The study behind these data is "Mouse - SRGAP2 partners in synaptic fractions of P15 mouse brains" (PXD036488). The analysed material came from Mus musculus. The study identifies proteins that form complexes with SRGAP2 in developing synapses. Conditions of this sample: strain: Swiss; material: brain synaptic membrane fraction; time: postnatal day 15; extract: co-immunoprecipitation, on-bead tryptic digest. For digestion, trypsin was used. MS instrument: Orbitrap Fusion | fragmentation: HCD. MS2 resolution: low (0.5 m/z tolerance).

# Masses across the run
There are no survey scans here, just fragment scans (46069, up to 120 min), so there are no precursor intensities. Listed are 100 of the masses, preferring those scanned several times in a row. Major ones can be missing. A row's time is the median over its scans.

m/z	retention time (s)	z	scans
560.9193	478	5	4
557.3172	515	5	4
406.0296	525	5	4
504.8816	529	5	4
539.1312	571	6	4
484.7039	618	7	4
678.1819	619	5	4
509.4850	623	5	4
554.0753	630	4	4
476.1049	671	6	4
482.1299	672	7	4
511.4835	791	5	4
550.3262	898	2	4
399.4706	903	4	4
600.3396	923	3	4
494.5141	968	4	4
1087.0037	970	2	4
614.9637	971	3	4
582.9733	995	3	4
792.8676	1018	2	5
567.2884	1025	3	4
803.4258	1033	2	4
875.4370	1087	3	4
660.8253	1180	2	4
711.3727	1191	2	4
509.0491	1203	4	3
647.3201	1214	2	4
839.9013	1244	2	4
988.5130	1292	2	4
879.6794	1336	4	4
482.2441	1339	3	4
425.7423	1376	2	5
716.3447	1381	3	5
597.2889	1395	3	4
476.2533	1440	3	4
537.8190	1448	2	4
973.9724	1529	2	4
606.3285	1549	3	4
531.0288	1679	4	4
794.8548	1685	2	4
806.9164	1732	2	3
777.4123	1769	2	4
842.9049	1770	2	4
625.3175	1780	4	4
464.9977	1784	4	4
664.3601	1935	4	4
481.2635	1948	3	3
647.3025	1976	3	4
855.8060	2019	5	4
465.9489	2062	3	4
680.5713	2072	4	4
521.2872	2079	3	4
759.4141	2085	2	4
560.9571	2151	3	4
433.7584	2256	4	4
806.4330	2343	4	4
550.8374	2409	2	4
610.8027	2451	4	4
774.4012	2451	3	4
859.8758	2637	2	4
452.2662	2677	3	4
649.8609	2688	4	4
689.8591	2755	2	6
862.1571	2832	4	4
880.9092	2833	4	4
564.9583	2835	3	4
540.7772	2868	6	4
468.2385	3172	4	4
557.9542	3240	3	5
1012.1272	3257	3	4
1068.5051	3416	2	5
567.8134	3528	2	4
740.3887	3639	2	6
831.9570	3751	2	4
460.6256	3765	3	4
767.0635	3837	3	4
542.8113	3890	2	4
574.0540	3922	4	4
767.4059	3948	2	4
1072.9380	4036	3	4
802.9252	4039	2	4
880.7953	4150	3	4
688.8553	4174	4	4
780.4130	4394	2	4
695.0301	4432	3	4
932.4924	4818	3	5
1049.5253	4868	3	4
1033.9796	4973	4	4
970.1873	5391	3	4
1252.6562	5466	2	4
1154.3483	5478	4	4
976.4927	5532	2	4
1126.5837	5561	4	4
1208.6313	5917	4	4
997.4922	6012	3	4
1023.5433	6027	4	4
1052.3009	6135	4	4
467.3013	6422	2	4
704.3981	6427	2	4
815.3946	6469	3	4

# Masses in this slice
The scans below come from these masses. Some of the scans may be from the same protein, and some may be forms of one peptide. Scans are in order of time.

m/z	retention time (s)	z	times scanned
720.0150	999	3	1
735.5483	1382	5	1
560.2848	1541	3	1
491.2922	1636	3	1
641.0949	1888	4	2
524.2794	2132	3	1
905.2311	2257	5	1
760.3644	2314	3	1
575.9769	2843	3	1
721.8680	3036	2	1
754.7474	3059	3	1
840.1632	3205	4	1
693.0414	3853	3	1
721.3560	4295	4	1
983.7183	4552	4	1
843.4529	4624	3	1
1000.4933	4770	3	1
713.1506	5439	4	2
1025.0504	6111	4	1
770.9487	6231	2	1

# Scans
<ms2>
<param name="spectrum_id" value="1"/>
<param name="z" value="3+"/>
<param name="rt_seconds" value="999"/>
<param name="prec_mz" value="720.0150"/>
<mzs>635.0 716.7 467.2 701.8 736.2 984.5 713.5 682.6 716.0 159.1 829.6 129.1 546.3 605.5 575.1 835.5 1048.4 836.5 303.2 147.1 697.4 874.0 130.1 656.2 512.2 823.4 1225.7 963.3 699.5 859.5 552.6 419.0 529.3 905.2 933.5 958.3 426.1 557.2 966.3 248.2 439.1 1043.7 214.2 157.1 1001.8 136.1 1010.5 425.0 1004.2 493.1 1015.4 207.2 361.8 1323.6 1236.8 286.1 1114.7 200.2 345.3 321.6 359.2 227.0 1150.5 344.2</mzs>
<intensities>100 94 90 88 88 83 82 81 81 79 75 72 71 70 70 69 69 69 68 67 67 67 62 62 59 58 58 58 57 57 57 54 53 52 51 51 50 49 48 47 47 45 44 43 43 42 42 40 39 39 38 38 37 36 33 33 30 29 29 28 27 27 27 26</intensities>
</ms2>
Putative peptide: TRLYDSVSSTDGEDSLERK
Est. probability: 0.80
Source protein: Neurabin-1 (Ppp1r9a, H3BJD6), if the peptide is right
Fragment matches: imm Y at 136.1; y1 at 147.1; y2 at 303.2; y9-H2O^3 at 344.2; b7 at 835.5; y8 at 933.5; y9 at 1048.4; y12 at 1323.6

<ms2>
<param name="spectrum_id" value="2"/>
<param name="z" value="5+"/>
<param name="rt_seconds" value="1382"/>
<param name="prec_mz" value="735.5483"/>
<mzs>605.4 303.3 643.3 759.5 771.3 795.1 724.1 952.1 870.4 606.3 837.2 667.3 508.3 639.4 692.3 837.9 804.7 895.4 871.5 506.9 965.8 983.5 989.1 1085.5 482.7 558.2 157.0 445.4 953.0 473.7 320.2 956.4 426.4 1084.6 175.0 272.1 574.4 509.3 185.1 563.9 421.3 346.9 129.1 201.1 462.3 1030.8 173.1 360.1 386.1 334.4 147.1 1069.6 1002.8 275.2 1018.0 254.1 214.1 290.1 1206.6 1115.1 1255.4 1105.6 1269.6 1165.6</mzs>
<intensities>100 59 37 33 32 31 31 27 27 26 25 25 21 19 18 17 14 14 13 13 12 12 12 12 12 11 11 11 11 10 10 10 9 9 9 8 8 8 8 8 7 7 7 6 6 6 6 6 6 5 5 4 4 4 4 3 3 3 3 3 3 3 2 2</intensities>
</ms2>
Putative peptide: YRPLHNAASHEGLAATSGS(ph)PPRSAPSSDSSPSFVR
Est. probability: 0.55
Close rivals: YRPLHNAASHEGLAAT(ph)SGSPPRSAPSSDSSPSFVR, probability 0.30; YRPLHNAASHEGLAATS(ph)GSPPRSAPSSDSSPSFVR, probability 0.05
These differ only in where the modification sits.
Source protein: Sterile alpha motif domain-containing protein 14 (Samd14, Q8K070)
Fragment matches (top candidate): y1-H2O at 157.0; y1 at 175.0; y5^2 at 303.3; b2 at 320.2; b5^2 at 334.4; y6^2 at 346.9; y3 at 421.3; b8^2 at 462.3; y4 at 508.3; y4+i at 509.3; b10^2 at 574.4; y5 at 605.4; y5+i at 606.3; b5 or b12^2 at 667.3; y6 at 692.3; b13^2 at 724.1; b14^2 at 759.5; b15^2 at 795.1; b24-H3PO4^3 at 804.7; b19-H3PO4^2 at 952.1; y22-H2O^2 at 1105.6; y11 at 1165.6

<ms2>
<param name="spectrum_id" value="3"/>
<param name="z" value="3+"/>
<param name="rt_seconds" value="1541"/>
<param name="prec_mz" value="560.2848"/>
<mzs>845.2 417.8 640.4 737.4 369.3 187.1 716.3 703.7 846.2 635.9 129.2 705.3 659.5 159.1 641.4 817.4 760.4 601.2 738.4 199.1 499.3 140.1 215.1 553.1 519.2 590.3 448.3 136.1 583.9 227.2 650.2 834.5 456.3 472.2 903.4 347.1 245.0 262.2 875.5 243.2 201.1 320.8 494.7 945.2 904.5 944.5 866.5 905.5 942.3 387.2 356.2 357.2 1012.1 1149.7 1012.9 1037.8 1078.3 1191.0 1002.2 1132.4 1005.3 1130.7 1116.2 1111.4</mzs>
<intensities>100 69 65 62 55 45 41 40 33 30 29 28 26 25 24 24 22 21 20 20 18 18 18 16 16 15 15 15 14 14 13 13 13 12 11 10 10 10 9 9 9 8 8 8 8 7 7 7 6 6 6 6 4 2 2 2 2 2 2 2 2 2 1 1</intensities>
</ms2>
Putative peptide: RSLDEDEPPPSPLAR
Est. probability: 0.99
Source protein: Sterile alpha motif domain-containing protein 14 (Samd14, Q8K070)
Fragment matches: a1 at 129.2; b2-NH3 at 227.2; y6^2 at 320.8; b3 at 357.2; y7^2 at 369.3; y8^2 at 417.8; y4 at 456.3; b4 at 472.2; b5 at 601.2; y6 at 640.4; y6+i at 641.4; b6 at 716.3; y7 at 737.4; y7+i at 738.4; y8 at 834.5; b7 at 845.2; b7+i at 846.2; b8 at 942.3

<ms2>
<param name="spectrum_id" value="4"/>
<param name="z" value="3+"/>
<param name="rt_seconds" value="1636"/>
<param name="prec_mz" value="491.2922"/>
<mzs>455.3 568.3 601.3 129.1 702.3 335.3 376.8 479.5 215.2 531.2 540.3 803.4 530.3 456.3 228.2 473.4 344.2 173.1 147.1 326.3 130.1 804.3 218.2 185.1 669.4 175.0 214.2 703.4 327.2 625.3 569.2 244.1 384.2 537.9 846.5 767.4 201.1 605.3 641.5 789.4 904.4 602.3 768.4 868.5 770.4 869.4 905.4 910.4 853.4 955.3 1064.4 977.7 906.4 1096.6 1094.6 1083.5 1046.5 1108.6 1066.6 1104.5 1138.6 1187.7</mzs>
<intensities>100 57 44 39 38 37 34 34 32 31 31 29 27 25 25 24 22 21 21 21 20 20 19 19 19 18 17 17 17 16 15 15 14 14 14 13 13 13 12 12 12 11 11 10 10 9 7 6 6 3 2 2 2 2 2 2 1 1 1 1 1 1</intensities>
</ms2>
Putative peptide: RGLQITTTAAQIAK
Est. probability: 0.99
Source protein: Adenomatous polyposis coli protein (Apc, Q61315)
Fragment matches: a1 or y1-H2O at 129.1; y1 at 147.1; y2-NH3 at 201.1; b2 at 214.2; y2 at 218.2; b4^2 at 228.2; b6^2 at 335.3; b7-H2O^2 at 376.8; b4 at 455.3; b4+i at 456.3; y5 at 530.3; a5 at 540.3; b5 at 568.3; b5+i at 569.2; y6 at 601.3; y6+i at 602.3; b6 at 669.4; y7 at 702.3; y7+i at 703.4; b7 at 770.4; y8 at 803.4; b8-H2O at 853.4; y9 at 904.4; y9+i at 905.4

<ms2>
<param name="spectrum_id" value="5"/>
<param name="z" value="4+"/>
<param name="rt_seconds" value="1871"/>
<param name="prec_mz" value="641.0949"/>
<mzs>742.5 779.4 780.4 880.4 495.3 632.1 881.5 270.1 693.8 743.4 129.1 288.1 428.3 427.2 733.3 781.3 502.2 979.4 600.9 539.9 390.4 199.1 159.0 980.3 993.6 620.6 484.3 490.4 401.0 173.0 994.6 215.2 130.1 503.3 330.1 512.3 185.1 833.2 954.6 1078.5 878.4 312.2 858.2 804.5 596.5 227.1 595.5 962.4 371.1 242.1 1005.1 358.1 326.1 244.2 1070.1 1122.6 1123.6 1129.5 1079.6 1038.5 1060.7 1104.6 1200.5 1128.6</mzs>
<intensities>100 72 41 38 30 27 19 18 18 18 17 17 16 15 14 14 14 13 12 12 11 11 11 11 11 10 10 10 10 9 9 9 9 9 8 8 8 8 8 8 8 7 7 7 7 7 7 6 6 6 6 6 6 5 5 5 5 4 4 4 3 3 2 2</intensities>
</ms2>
Putative peptide: TPIIKTPEVVPSVAAEESHRGSEK
Est. probability: 0.99
Source protein: Ankyrin-2 (Ank2, Q8C8R3)
Fragment matches: y1-H2O at 129.1; b2 at 199.1; b3 at 312.2; b9^2 at 490.4; y14^3 at 495.3; b10^2 at 539.9; y11^2 at 600.9; b12^2 at 632.1; y13^2 at 693.8; b7-H2O or y14-H2O^2 at 733.3; y14^2 at 742.5; b8 at 880.4; y18^2 at 954.6; b9-NH3 at 962.4; b9 at 979.4; b19^2 at 993.6; y19^2 at 1005.1; b10 at 1078.5; b10+i at 1079.6; y10 at 1129.5; y11 at 1200.5

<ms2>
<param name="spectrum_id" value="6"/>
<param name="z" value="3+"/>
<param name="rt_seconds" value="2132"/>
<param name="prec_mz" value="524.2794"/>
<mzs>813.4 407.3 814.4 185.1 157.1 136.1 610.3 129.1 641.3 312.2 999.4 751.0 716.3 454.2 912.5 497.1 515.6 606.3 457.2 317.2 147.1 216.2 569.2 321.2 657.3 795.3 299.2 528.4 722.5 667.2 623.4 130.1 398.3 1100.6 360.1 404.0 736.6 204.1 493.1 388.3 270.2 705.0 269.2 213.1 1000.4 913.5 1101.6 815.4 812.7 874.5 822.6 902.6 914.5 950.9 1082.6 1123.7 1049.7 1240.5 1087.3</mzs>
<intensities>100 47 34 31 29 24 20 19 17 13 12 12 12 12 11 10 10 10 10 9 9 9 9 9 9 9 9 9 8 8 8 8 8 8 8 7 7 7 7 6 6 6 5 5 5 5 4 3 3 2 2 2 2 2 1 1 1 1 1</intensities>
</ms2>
Putative peptide: LAASQTSVPFDHLGK
Est. probability: 0.99
Source protein: Casein kinase I isoform epsilon (Csnk1e, Q9JMK2)
Fragment matches: y1-H2O at 129.1; y1 at 147.1; a2 at 157.1; b2 at 185.1; y2 at 204.1; y3-H2O at 299.2; y3 at 317.2; b7-H2O^2 at 321.2; y7-H2O^2 at 398.3; y7^2 at 407.3; y4 at 454.2; y5 at 569.2; y11-NH3^2 or y11-H2O^2 at 606.3; b7-H2O at 641.3; y6 at 716.3; y7-H2O at 795.3; y7 at 813.4; y7+i at 814.4; y8 at 912.5; y8+i at 913.5; y9 at 999.4; y9+i at 1000.4; y10 at 1100.6; y10+i at 1101.6

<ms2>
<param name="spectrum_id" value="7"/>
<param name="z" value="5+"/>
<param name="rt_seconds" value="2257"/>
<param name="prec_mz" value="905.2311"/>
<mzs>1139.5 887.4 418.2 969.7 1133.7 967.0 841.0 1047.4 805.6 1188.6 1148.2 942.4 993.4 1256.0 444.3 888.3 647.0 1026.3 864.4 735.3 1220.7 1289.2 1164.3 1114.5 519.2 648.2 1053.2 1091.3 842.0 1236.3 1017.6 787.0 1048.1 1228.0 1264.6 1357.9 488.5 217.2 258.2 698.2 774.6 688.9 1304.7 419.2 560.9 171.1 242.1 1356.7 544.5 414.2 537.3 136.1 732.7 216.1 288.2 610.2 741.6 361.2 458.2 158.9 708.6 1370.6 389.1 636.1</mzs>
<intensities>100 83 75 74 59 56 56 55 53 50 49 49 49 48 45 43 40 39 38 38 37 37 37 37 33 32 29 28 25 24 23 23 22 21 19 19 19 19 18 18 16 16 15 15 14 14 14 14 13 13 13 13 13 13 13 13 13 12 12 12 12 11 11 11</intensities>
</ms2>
Putative peptide: QLPHRRVTFSATSQAQELQDPSQHSYYDSGLEESETPSSK isolated at M+1
Est. probability: 0.95
Source protein: Protocadherin 1 (Pcdh1, F7BJK1)
Fragment matches: imm Y at 136.1; y2-H2O at 216.1; y2-NH3 at 217.2; b2 at 242.1; y4 at 418.2; y4+i at 419.2; b7^2 at 444.3; b4-H2O at 458.2; y5 at 519.2; y6 at 648.2; b12^2 at 698.2; y7 at 735.3; b13^2 at 741.6; b14^2 at 805.6; b15^2 at 841.0; y8 at 864.4; b7 at 887.4; b7+i at 888.3; b17^2 at 969.7; y9 at 993.4; b18^2 at 1026.3; b28^3 at 1091.3; y20^2 at 1114.5; b30^3 at 1139.5; y22^2 at 1236.3

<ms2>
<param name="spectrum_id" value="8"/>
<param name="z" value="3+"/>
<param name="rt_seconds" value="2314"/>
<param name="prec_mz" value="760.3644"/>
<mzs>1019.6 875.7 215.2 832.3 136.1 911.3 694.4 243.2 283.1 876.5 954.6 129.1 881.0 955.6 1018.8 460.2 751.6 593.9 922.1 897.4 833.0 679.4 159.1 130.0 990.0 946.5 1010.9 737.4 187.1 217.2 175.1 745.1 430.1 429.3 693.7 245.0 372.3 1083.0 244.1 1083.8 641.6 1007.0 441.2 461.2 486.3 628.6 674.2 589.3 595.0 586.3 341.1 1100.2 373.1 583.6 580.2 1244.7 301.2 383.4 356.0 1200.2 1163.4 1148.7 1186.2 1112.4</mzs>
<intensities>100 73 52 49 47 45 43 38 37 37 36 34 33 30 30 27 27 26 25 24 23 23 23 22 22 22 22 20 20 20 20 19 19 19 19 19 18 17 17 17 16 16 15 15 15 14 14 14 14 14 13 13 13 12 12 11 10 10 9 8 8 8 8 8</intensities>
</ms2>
Putative peptide: LEESASFESLSPSSRPDSPTR
Est. probability: 0.99
Source protein: Adenomatous polyposis coli protein (Apc, Q61315)
Fragment matches: y1 at 175.1; a2 at 215.2; b2 at 243.2; b3 at 372.3; b4-H2O at 441.2; y4 at 460.2; a6 at 589.3; y11^2 at 593.9; y15^2 at 832.3; y16^2 at 875.7; y8-H2O at 897.4; y17^2 at 911.3; y18^2 at 954.6

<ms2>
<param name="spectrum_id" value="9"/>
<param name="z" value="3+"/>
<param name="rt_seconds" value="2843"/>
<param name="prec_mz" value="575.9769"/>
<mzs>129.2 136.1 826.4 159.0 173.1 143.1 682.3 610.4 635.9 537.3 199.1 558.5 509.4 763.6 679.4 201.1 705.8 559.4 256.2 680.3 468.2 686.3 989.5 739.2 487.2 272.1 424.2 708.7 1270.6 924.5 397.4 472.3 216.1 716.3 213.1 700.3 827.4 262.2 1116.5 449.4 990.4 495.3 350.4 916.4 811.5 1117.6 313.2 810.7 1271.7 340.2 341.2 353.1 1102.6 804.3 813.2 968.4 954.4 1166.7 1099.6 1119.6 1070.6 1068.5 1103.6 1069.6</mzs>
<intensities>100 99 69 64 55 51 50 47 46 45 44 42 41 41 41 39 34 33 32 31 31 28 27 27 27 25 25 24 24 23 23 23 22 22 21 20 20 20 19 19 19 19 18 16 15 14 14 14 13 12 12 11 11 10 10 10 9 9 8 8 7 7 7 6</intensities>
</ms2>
Putative peptide: LSPGTPALYSEAAAHLK
Est. probability: 0.99
Source protein: Erythrocyte membrane protein band 4.1 like 4b (Epb41l4b, A2ALK6)
Fragment matches: y1-H2O at 129.2; imm Y at 136.1; a2 at 173.1; y3^2 at 199.1; b2 at 201.1; y3 at 397.4; y12^3 at 424.2; y4 at 468.2; y9^2 at 495.3; y15^3 at 509.4; y6 at 610.4; y12^2 at 635.9; y13^2 at 686.3; y7 at 739.2; y15^2 at 763.6; y8 at 826.4; y8+i at 827.4; y9 at 989.5; y9+i at 990.4; y10 at 1102.6; y10+i at 1103.6; b11 at 1116.5; b11+i at 1117.6; y12 at 1270.6; y12+i at 1271.7

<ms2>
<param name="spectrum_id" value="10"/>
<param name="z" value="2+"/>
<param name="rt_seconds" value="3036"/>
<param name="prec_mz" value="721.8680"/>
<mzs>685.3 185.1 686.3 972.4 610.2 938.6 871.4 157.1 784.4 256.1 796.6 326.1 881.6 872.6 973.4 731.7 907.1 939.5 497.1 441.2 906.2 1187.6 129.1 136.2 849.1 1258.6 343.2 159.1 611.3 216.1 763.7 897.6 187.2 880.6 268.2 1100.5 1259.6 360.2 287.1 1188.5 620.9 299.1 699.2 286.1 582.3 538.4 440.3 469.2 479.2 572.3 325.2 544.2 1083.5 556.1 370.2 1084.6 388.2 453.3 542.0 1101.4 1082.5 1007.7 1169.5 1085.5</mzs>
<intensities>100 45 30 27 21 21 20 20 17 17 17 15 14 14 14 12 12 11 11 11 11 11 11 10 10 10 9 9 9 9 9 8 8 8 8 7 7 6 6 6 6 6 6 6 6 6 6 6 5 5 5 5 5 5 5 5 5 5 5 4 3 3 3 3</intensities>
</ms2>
Relative to scan 6, the neutral mass is about 128.09 Da lighter. The peaks in common include that scan's b2. Shifted by that mass: that scan's y4 to 326.1 (y3 here), y5 to 441.2 (y4 here), y7 to 685.3 (y6 here), y8 to 784.4 (y7 here), y9 to 871.4 (y8 here).
Putative peptide: LAASQTSVPFDHLG
Est. probability: 0.99
Source protein: Casein kinase I isoform epsilon (Csnk1e, Q9JMK2)
Fragment matches: a2 at 157.1; b2 at 185.1; b3 at 256.1; b4-H2O at 325.2; y3 at 326.1; b4 at 343.2; y4 at 441.2; b5-H2O at 453.3; b6 at 572.3; y12-H2O^2 at 620.9; y6 at 685.3; y6+i at 686.3; y7 at 784.4; y8 at 871.4; y8+i at 872.6; y9 at 972.4; y9+i at 973.4; y10-H2O at 1082.5; y10-NH3 at 1083.5; y11-H2O at 1169.5; y11 at 1187.6; y11+i at 1188.5; y12 at 1258.6; y12+i at 1259.6

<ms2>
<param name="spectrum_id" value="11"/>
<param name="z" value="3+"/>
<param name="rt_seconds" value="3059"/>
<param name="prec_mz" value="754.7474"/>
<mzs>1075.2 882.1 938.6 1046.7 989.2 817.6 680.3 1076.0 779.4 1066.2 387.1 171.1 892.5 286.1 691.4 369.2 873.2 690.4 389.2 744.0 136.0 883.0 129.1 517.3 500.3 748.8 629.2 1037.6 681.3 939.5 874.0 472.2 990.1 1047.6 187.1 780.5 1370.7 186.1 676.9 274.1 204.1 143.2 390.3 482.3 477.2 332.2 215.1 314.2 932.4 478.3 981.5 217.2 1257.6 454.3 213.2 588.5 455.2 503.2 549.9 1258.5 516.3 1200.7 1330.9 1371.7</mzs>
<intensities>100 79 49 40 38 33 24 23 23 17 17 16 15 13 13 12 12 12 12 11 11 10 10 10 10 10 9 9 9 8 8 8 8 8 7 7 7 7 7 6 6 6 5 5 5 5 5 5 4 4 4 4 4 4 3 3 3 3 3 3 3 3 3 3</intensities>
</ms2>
Putative peptide: IGDTIEFRGPNGLLVYQGKGK
Est. probability: 0.99
Source protein: NADH-cytochrome b5 reductase 3 (Cyb5r3, Q9DCN2)
Fragment matches: y1-H2O at 129.1; imm Y at 136.0; a2 at 143.2; b2 at 171.1; y2-H2O at 186.1; y2-NH3 at 187.1; y2 at 204.1; b3 at 286.1; y3-H2O at 314.2; y3 at 332.2; b4-H2O at 369.2; b4 at 387.1; y4 at 389.2; a5 at 472.2; b5-H2O at 482.3; b5 at 500.3; y9^2 at 503.2; y5 at 517.3; b6 or b12^2 at 629.2; b13-H2O^2 at 676.9; y6 at 680.3; y6+i at 681.3; y14^2 at 744.0; precursor-H2O^3 at 748.8; y7 at 779.4; y7+i at 780.5; y15^2 at 817.6; y16^2 at 882.1; y8 at 892.5; b8 at 932.4; y17^2 at 938.6; y18^2 at 989.2; y19-H2O^2 at 1037.6; y19^2 at 1046.7; y20-H2O^2 at 1066.2; y20^2 at 1075.2; b11 at 1200.7; b12 at 1257.6; b12+i at 1258.5; b13 at 1370.7; b13+i at 1371.7

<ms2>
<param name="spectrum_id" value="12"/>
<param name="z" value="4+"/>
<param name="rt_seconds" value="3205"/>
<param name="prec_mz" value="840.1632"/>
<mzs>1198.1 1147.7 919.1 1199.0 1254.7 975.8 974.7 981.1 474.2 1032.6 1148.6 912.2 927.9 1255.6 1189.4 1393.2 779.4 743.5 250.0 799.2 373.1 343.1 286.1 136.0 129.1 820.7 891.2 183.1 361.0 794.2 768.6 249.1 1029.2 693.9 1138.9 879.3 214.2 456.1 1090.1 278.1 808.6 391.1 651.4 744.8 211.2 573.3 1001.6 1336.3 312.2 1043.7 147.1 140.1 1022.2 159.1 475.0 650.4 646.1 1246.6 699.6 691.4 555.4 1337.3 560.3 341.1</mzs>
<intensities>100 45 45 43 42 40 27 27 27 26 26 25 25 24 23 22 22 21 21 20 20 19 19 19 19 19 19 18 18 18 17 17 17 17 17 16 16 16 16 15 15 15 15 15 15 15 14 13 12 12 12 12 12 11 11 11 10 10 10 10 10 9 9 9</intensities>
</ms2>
Putative peptide: DSTGLVNYLTDDLNSYTSPHEKKPHTAPEK
Est. probability: 0.99
Source protein: Ankyrin-2 (Ank2, Q8C8R3)
Fragment matches: y1-H2O at 129.1; imm Y at 136.0; y1 at 147.1; b3-H2O at 286.1; b4-H2O at 343.1; b4 at 361.0; y3 at 373.1; b5-H2O at 456.1; b5 at 474.2; b5+i at 475.0; b6 at 573.3; y11^2 or y17^3 at 651.4; y13^2 at 743.5; y7 at 779.4; y21^3 at 799.2; y16^2 at 919.1; b17-H2O^2 at 927.9; y17^2 at 975.8; b19^2 at 1029.2; y18^2 at 1032.6; y19^2 at 1090.1; y20^2 at 1147.7; y21^2 at 1198.1; y22^2 at 1254.7; y23^2 at 1336.3; y24^2 at 1393.2

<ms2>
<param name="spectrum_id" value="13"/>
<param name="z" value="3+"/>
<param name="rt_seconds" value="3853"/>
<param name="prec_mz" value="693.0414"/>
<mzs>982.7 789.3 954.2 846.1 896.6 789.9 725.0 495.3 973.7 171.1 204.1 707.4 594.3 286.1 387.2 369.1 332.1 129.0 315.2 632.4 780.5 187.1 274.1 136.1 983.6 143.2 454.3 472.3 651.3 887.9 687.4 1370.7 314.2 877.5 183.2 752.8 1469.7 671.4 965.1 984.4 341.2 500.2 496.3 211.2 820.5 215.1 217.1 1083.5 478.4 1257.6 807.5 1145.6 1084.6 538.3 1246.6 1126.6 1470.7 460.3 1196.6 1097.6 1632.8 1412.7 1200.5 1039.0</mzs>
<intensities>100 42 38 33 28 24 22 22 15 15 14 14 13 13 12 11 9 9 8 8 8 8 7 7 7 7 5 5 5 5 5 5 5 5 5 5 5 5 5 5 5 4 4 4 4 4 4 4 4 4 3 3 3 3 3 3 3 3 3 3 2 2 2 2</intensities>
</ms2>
Against scan 11, this peptide measures about 185.12 Da lighter. The peaks in common include that scan's b2, b3, b4, b5, b11, b12, b13 and y2. Moved by the same mass, divided by the ion's charge: that scan's y5 to 332.1 (y3 here), y7 to 594.3 (y5 here), y8 to 707.4 (y6 here), y14^2 to 651.3 (y12^2 here), y15^2 to 725.0 (y13^2 here).
Putative peptide: IGDTIEFRGPNGLLVYQGK
Est. probability: 0.99
Source protein: NADH-cytochrome b5 reductase 3 (Cyb5r3, Q9DCN2)
Fragment matches: y1-H2O at 129.0; imm Y at 136.1; a2 at 143.2; b2 at 171.1; y2-NH3 at 187.1; y2 at 204.1; b3 at 286.1; y3-H2O at 314.2; y3-NH3 or b6^2 at 315.2; y3 at 332.1; b4-H2O at 369.1; b4 at 387.2; y4 or b9^2 at 495.3; b5 at 500.2; y5 at 594.3; y12^2 at 651.3; y6 at 707.4; y13^2 at 725.0; y14-H2O^2 at 780.5; y14^2 at 789.3; y7 at 820.5; y15^2 at 846.1; y8 at 877.5; y16^2 at 896.6; y17^2 at 954.2; y18-H2O^2 at 973.7; y18^2 at 982.7; y11 at 1145.6; b11 at 1200.5; b12 at 1257.6; b13 at 1370.7

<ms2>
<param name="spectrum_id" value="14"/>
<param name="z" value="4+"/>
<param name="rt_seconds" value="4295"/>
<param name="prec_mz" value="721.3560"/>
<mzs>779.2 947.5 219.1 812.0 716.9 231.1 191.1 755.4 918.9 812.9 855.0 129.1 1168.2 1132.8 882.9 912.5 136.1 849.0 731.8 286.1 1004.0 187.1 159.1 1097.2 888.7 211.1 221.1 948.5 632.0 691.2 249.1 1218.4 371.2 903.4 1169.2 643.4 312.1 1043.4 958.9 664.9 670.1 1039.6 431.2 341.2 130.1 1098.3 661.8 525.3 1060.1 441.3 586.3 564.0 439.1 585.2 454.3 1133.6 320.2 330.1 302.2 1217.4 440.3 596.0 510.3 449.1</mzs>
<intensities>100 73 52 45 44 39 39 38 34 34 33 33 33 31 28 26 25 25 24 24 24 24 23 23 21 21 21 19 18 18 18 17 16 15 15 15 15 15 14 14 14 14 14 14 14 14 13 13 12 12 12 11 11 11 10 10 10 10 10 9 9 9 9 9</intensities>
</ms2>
Putative peptide: M(ox)ATEVAADALGEEWKGYVVRISGGNDK
Est. probability: 0.90
Source protein: Small ribosomal subunit protein eS6 (Rps6, P62754)
Fragment matches: y1-H2O at 129.1; imm Y at 136.1; imm W at 159.1; a2 at 191.1; b2 at 219.1; b3-H2O at 302.2; b3 at 320.2; b4-H2O at 431.2; b4 at 449.1; precursor-H2O^4 at 716.9; y20^3 or b20^3 at 731.8; y21^3 at 755.4; y22^3 at 779.2; y16^2 at 918.9; y17^2 at 947.5; y18^2 at 1004.0; y19^2 at 1039.6; y20^2 or b20^2 at 1097.2; y21^2 at 1132.8; y22^2 at 1168.2

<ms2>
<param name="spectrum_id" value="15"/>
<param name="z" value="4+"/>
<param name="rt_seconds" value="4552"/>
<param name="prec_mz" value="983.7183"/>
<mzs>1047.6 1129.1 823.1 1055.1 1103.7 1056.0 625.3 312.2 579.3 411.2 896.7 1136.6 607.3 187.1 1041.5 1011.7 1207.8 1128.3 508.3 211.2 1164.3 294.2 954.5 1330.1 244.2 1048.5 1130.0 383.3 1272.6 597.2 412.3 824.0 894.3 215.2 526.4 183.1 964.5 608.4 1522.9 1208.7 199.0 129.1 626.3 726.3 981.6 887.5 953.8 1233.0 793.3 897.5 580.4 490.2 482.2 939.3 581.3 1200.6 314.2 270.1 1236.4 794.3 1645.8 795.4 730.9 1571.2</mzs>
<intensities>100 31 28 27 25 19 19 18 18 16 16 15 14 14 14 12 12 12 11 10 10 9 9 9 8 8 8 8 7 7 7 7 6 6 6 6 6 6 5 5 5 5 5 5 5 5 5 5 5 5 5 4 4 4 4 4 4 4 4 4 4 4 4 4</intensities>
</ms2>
Putative peptide: TLPTLVPAPPSAEDESAFSDDFPSSLDEDSKEGGAKPK
Est. probability: 0.90
Source protein: Ankyrin-2 (Ank2, Q8C8R3)
Fragment matches: y1-H2O at 129.1; a2 or y3^2 at 187.1; b2 at 215.2; y2 at 244.2; b3-H2O at 294.2; b3 at 312.2; y5-H2O at 482.2; b5-H2O at 508.3; b5 at 526.4; b6-H2O at 607.3; b6-H2O+i at 608.4; b6 at 625.3; b6+i at 626.3; y14^2 at 730.9; b8 at 793.3; y16^2 at 823.1; y17^2 at 896.7; y19^2 at 1011.7; y30-H2O^3 or y30-NH3^3 at 1041.5; y30^3 at 1047.6; y20^2 at 1055.1; y22^2 at 1164.3; y23^2 or y35^3 at 1207.8

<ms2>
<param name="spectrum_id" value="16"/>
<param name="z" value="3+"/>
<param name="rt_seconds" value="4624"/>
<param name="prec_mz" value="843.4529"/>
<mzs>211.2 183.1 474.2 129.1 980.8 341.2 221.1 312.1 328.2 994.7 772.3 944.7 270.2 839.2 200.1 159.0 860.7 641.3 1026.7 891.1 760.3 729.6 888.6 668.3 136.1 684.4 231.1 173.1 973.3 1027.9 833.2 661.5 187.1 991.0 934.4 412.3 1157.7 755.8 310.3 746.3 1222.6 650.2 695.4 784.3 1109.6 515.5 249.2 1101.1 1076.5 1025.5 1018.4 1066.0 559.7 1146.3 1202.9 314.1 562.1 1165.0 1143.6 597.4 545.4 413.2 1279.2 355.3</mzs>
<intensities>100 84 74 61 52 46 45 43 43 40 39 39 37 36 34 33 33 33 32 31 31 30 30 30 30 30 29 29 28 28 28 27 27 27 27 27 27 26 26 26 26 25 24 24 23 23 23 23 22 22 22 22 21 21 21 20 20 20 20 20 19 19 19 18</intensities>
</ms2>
Putative peptide: AQQVIHIIDFGLAKEYIDPETK
Est. probability: 0.90
Source protein: Casein kinase I isoform gamma-3 (Csnk1g3, Q8C4X2)
Fragment matches: y1-H2O at 129.1; imm Y at 136.1; b2-NH3 at 183.1; b2 at 200.1; y2-NH3 at 231.1; b3-H2O at 310.3; b3 at 328.2; y4 at 474.2; y9^2 at 562.1; y10^2 at 597.4; b12^2 at 668.3; y6-H2O at 684.4; y13^2 at 755.8; y8 at 994.7; b9 at 1018.4; b19^2 at 1076.5; y19^2 at 1101.1; y20^2 at 1165.0; b11 at 1222.6

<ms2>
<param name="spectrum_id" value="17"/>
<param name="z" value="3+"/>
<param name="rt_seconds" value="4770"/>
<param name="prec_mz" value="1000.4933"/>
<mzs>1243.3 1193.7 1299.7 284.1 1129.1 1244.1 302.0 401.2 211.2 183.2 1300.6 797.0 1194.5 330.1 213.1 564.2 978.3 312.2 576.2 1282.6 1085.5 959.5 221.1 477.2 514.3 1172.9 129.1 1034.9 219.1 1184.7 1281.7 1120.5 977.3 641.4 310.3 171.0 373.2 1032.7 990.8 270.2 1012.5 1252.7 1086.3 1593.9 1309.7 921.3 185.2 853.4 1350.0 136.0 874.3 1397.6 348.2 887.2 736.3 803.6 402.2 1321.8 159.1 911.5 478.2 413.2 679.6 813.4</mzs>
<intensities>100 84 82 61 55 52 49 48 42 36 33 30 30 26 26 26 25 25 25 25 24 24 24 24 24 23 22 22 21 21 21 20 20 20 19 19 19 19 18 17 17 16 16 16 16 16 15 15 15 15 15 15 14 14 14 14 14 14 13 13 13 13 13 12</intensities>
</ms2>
Putative peptide: TSLVIVESTDDQSQVFERLDGDAAFQK isolated at M+1
Est. probability: 0.99
Source protein: Ankyrin-2 (Ank2, Q8C8R3)
Fragment matches: y1-H2O at 129.1; b2-H2O at 171.0; b3-H2O at 284.1; b3 at 302.0; a4 at 373.2; b4 at 401.2; b4+i at 402.2; b5 at 514.3; y5 at 564.2; y7 at 736.3; y17^2 at 977.3; y18^2 at 1034.9; y19^2 at 1085.5; y10 at 1120.5; y20^2 at 1129.1; y21-H2O^2 at 1184.7; y21^2 at 1193.7; y22^2 at 1243.3; y23^2 at 1299.7

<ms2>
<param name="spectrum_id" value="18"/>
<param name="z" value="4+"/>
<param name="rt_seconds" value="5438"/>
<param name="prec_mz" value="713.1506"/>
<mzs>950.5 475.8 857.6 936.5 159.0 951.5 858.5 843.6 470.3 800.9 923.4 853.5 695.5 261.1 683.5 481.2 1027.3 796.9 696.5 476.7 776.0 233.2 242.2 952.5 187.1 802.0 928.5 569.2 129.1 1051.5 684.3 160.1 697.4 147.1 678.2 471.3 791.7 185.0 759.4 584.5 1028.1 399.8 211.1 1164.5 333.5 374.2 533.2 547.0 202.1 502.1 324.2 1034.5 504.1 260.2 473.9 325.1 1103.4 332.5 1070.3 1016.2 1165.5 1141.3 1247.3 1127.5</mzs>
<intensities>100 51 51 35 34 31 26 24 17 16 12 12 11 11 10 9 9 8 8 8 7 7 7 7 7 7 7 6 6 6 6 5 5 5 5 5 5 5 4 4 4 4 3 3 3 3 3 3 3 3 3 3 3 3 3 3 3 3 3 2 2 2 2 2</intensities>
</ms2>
Putative peptide: DLNRGQIIGEGRSGFLWPGLNVPLIK
Est. probability: 0.90
Source protein: Small ribosomal subunit protein uS5m (Mrps5, Q99N87)
Fragment matches: y1-H2O at 129.1; y1 at 147.1; imm W at 159.0; b2-H2O at 211.1; y2-H2O at 242.2; y2 at 260.2; y4 at 470.3; y9^2 at 475.8; b4-H2O at 481.2; y6 at 683.5; b15^2 at 800.9; y8 at 853.5; b16^2 at 857.6; y9 or b17^2 at 950.5; y19^2 at 1027.3

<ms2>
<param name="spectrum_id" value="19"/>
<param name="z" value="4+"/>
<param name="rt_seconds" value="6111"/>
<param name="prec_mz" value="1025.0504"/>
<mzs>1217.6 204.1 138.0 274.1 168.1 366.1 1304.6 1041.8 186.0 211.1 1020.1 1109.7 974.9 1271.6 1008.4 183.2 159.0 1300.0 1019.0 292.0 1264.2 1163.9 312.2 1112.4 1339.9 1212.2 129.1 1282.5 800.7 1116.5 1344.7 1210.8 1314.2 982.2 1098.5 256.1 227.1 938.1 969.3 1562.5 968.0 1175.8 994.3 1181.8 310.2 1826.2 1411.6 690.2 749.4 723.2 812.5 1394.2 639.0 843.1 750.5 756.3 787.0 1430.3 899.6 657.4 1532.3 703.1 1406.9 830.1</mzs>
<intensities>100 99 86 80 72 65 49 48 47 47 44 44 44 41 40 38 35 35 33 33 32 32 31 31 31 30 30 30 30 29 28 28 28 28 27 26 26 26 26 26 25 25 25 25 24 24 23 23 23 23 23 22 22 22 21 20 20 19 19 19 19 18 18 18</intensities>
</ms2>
Putative peptide: none found

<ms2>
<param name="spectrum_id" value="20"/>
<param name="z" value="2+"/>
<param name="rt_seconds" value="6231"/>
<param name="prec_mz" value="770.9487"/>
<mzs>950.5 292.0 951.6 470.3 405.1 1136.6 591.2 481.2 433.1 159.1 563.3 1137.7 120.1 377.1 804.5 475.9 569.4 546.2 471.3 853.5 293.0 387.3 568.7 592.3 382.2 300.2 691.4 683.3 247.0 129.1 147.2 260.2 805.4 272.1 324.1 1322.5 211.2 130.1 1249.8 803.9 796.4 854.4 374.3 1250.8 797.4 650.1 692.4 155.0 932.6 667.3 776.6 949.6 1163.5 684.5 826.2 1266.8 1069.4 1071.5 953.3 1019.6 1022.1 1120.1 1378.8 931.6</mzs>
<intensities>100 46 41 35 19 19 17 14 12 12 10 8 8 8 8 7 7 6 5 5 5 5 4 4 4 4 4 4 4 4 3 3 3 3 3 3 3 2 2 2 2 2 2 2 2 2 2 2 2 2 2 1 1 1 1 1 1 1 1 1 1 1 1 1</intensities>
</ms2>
Against scan 18, the neutral mass is about 1308.69 Da lighter. Shared peaks include that scan's y1, y2, y4, y6, y8 and y9^2.
Putative peptide: SGFLWPGLNVPLIK
Est. probability: 0.99
Source protein: Small ribosomal subunit protein uS5m (Mrps5, Q99N87)
Fragment matches: imm F at 120.1; y1-H2O at 129.1; y1 at 147.2; imm W at 159.1; y2 at 260.2; b3 at 292.0; a4 at 377.1; b4-H2O at 387.3; b4 at 405.1; y4 at 470.3; y4+i at 471.3; y9^2 at 475.9; a5 at 563.3; y10^2 at 568.7; y5 at 569.4; b5 at 591.2; b5+i at 592.3; y6 at 683.3; y6+i at 684.5; y7 at 796.4; y8 at 853.5; y8+i at 854.4; y9 at 950.5; y9+i at 951.6; y10 at 1136.6; y10+i at 1137.7; y11 at 1249.8; y11+i at 1250.8

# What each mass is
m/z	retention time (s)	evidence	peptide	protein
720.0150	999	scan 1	TRLYDSVSSTDGEDSLERK (uncertain)	Ppp1r9a, if the peptide is right
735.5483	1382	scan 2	YRPLHNAASHEGLAATSGS(ph)PPRSAPSSDSSPSFVR (site uncertain)	Samd14
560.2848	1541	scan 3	RSLDEDEPPPSPLAR	Samd14
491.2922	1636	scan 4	RGLQITTTAAQIAK	Apc
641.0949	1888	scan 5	TPIIKTPEVVPSVAAEESHRGSEK	Ank2
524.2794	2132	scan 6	LAASQTSVPFDHLGK	Csnk1e
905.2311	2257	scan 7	QLPHRRVTFSATSQAQELQDPSQHSYYDSGLEESETPSSK isolated at M+1	Pcdh1
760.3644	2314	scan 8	LEESASFESLSPSSRPDSPTR	Apc
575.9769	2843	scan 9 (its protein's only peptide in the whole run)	LSPGTPALYSEAAAHLK	Epb41l4b (rests on one peptide)
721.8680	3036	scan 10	LAASQTSVPFDHLG	Csnk1e
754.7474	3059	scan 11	IGDTIEFRGPNGLLVYQGKGK	Cyb5r3
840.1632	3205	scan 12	DSTGLVNYLTDDLNSYTSPHEKKPHTAPEK	Ank2
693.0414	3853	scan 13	IGDTIEFRGPNGLLVYQGK	Cyb5r3
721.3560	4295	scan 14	M(ox)ATEVAADALGEEWKGYVVRISGGNDK	Rps6
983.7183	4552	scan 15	TLPTLVPAPPSAEDESAFSDDFPSSLDEDSKEGGAKPK	Ank2
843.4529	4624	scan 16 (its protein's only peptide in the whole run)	AQQVIHIIDFGLAKEYIDPETK	Csnk1g3 (rests on one peptide)
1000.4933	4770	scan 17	TSLVIVESTDDQSQVFERLDGDAAFQK isolated at M+1	Ank2
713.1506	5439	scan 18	DLNRGQIIGEGRSGFLWPGLNVPLIK	Mrps5
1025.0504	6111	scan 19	no label	-
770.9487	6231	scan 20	SGFLWPGLNVPLIK	Mrps5

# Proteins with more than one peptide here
- Scans 2 and 3: 2 peptides of Sterile alpha motif domain-containing protein 14 (Samd14, Q8K070). These scans cover residues 107-156 of its 417 residues.
- Scans 4 and 8: 2 peptides of Adenomatous polyposis coli protein (Apc, Q61315). These scans cover residues 874-887 and 2456-2476 of its 2845 residues.
- Scans 5, 12, 15 and 17: 4 peptides of Ankyrin-2 (Ank2, Q8C8R3). These scans cover residues 1598-1627, 2054-2077, 3261-3298 and 3785-3811 of its 3898 residues.
- Scans 6 and 10: 2 peptides of Casein kinase I isoform epsilon (Csnk1e, Q9JMK2). These scans cover residues 402-416 of its 416 residues.
- Scans 11 and 13: 2 peptides of NADH-cytochrome b5 reductase 3 (Cyb5r3, Q9DCN2). These scans cover residues 136-156 of its 301 residues.
- Scans 18 and 20: 2 peptides of Small ribosomal subunit protein uS5m (Mrps5, Q99N87). These scans cover residues 127-152 of its 432 residues.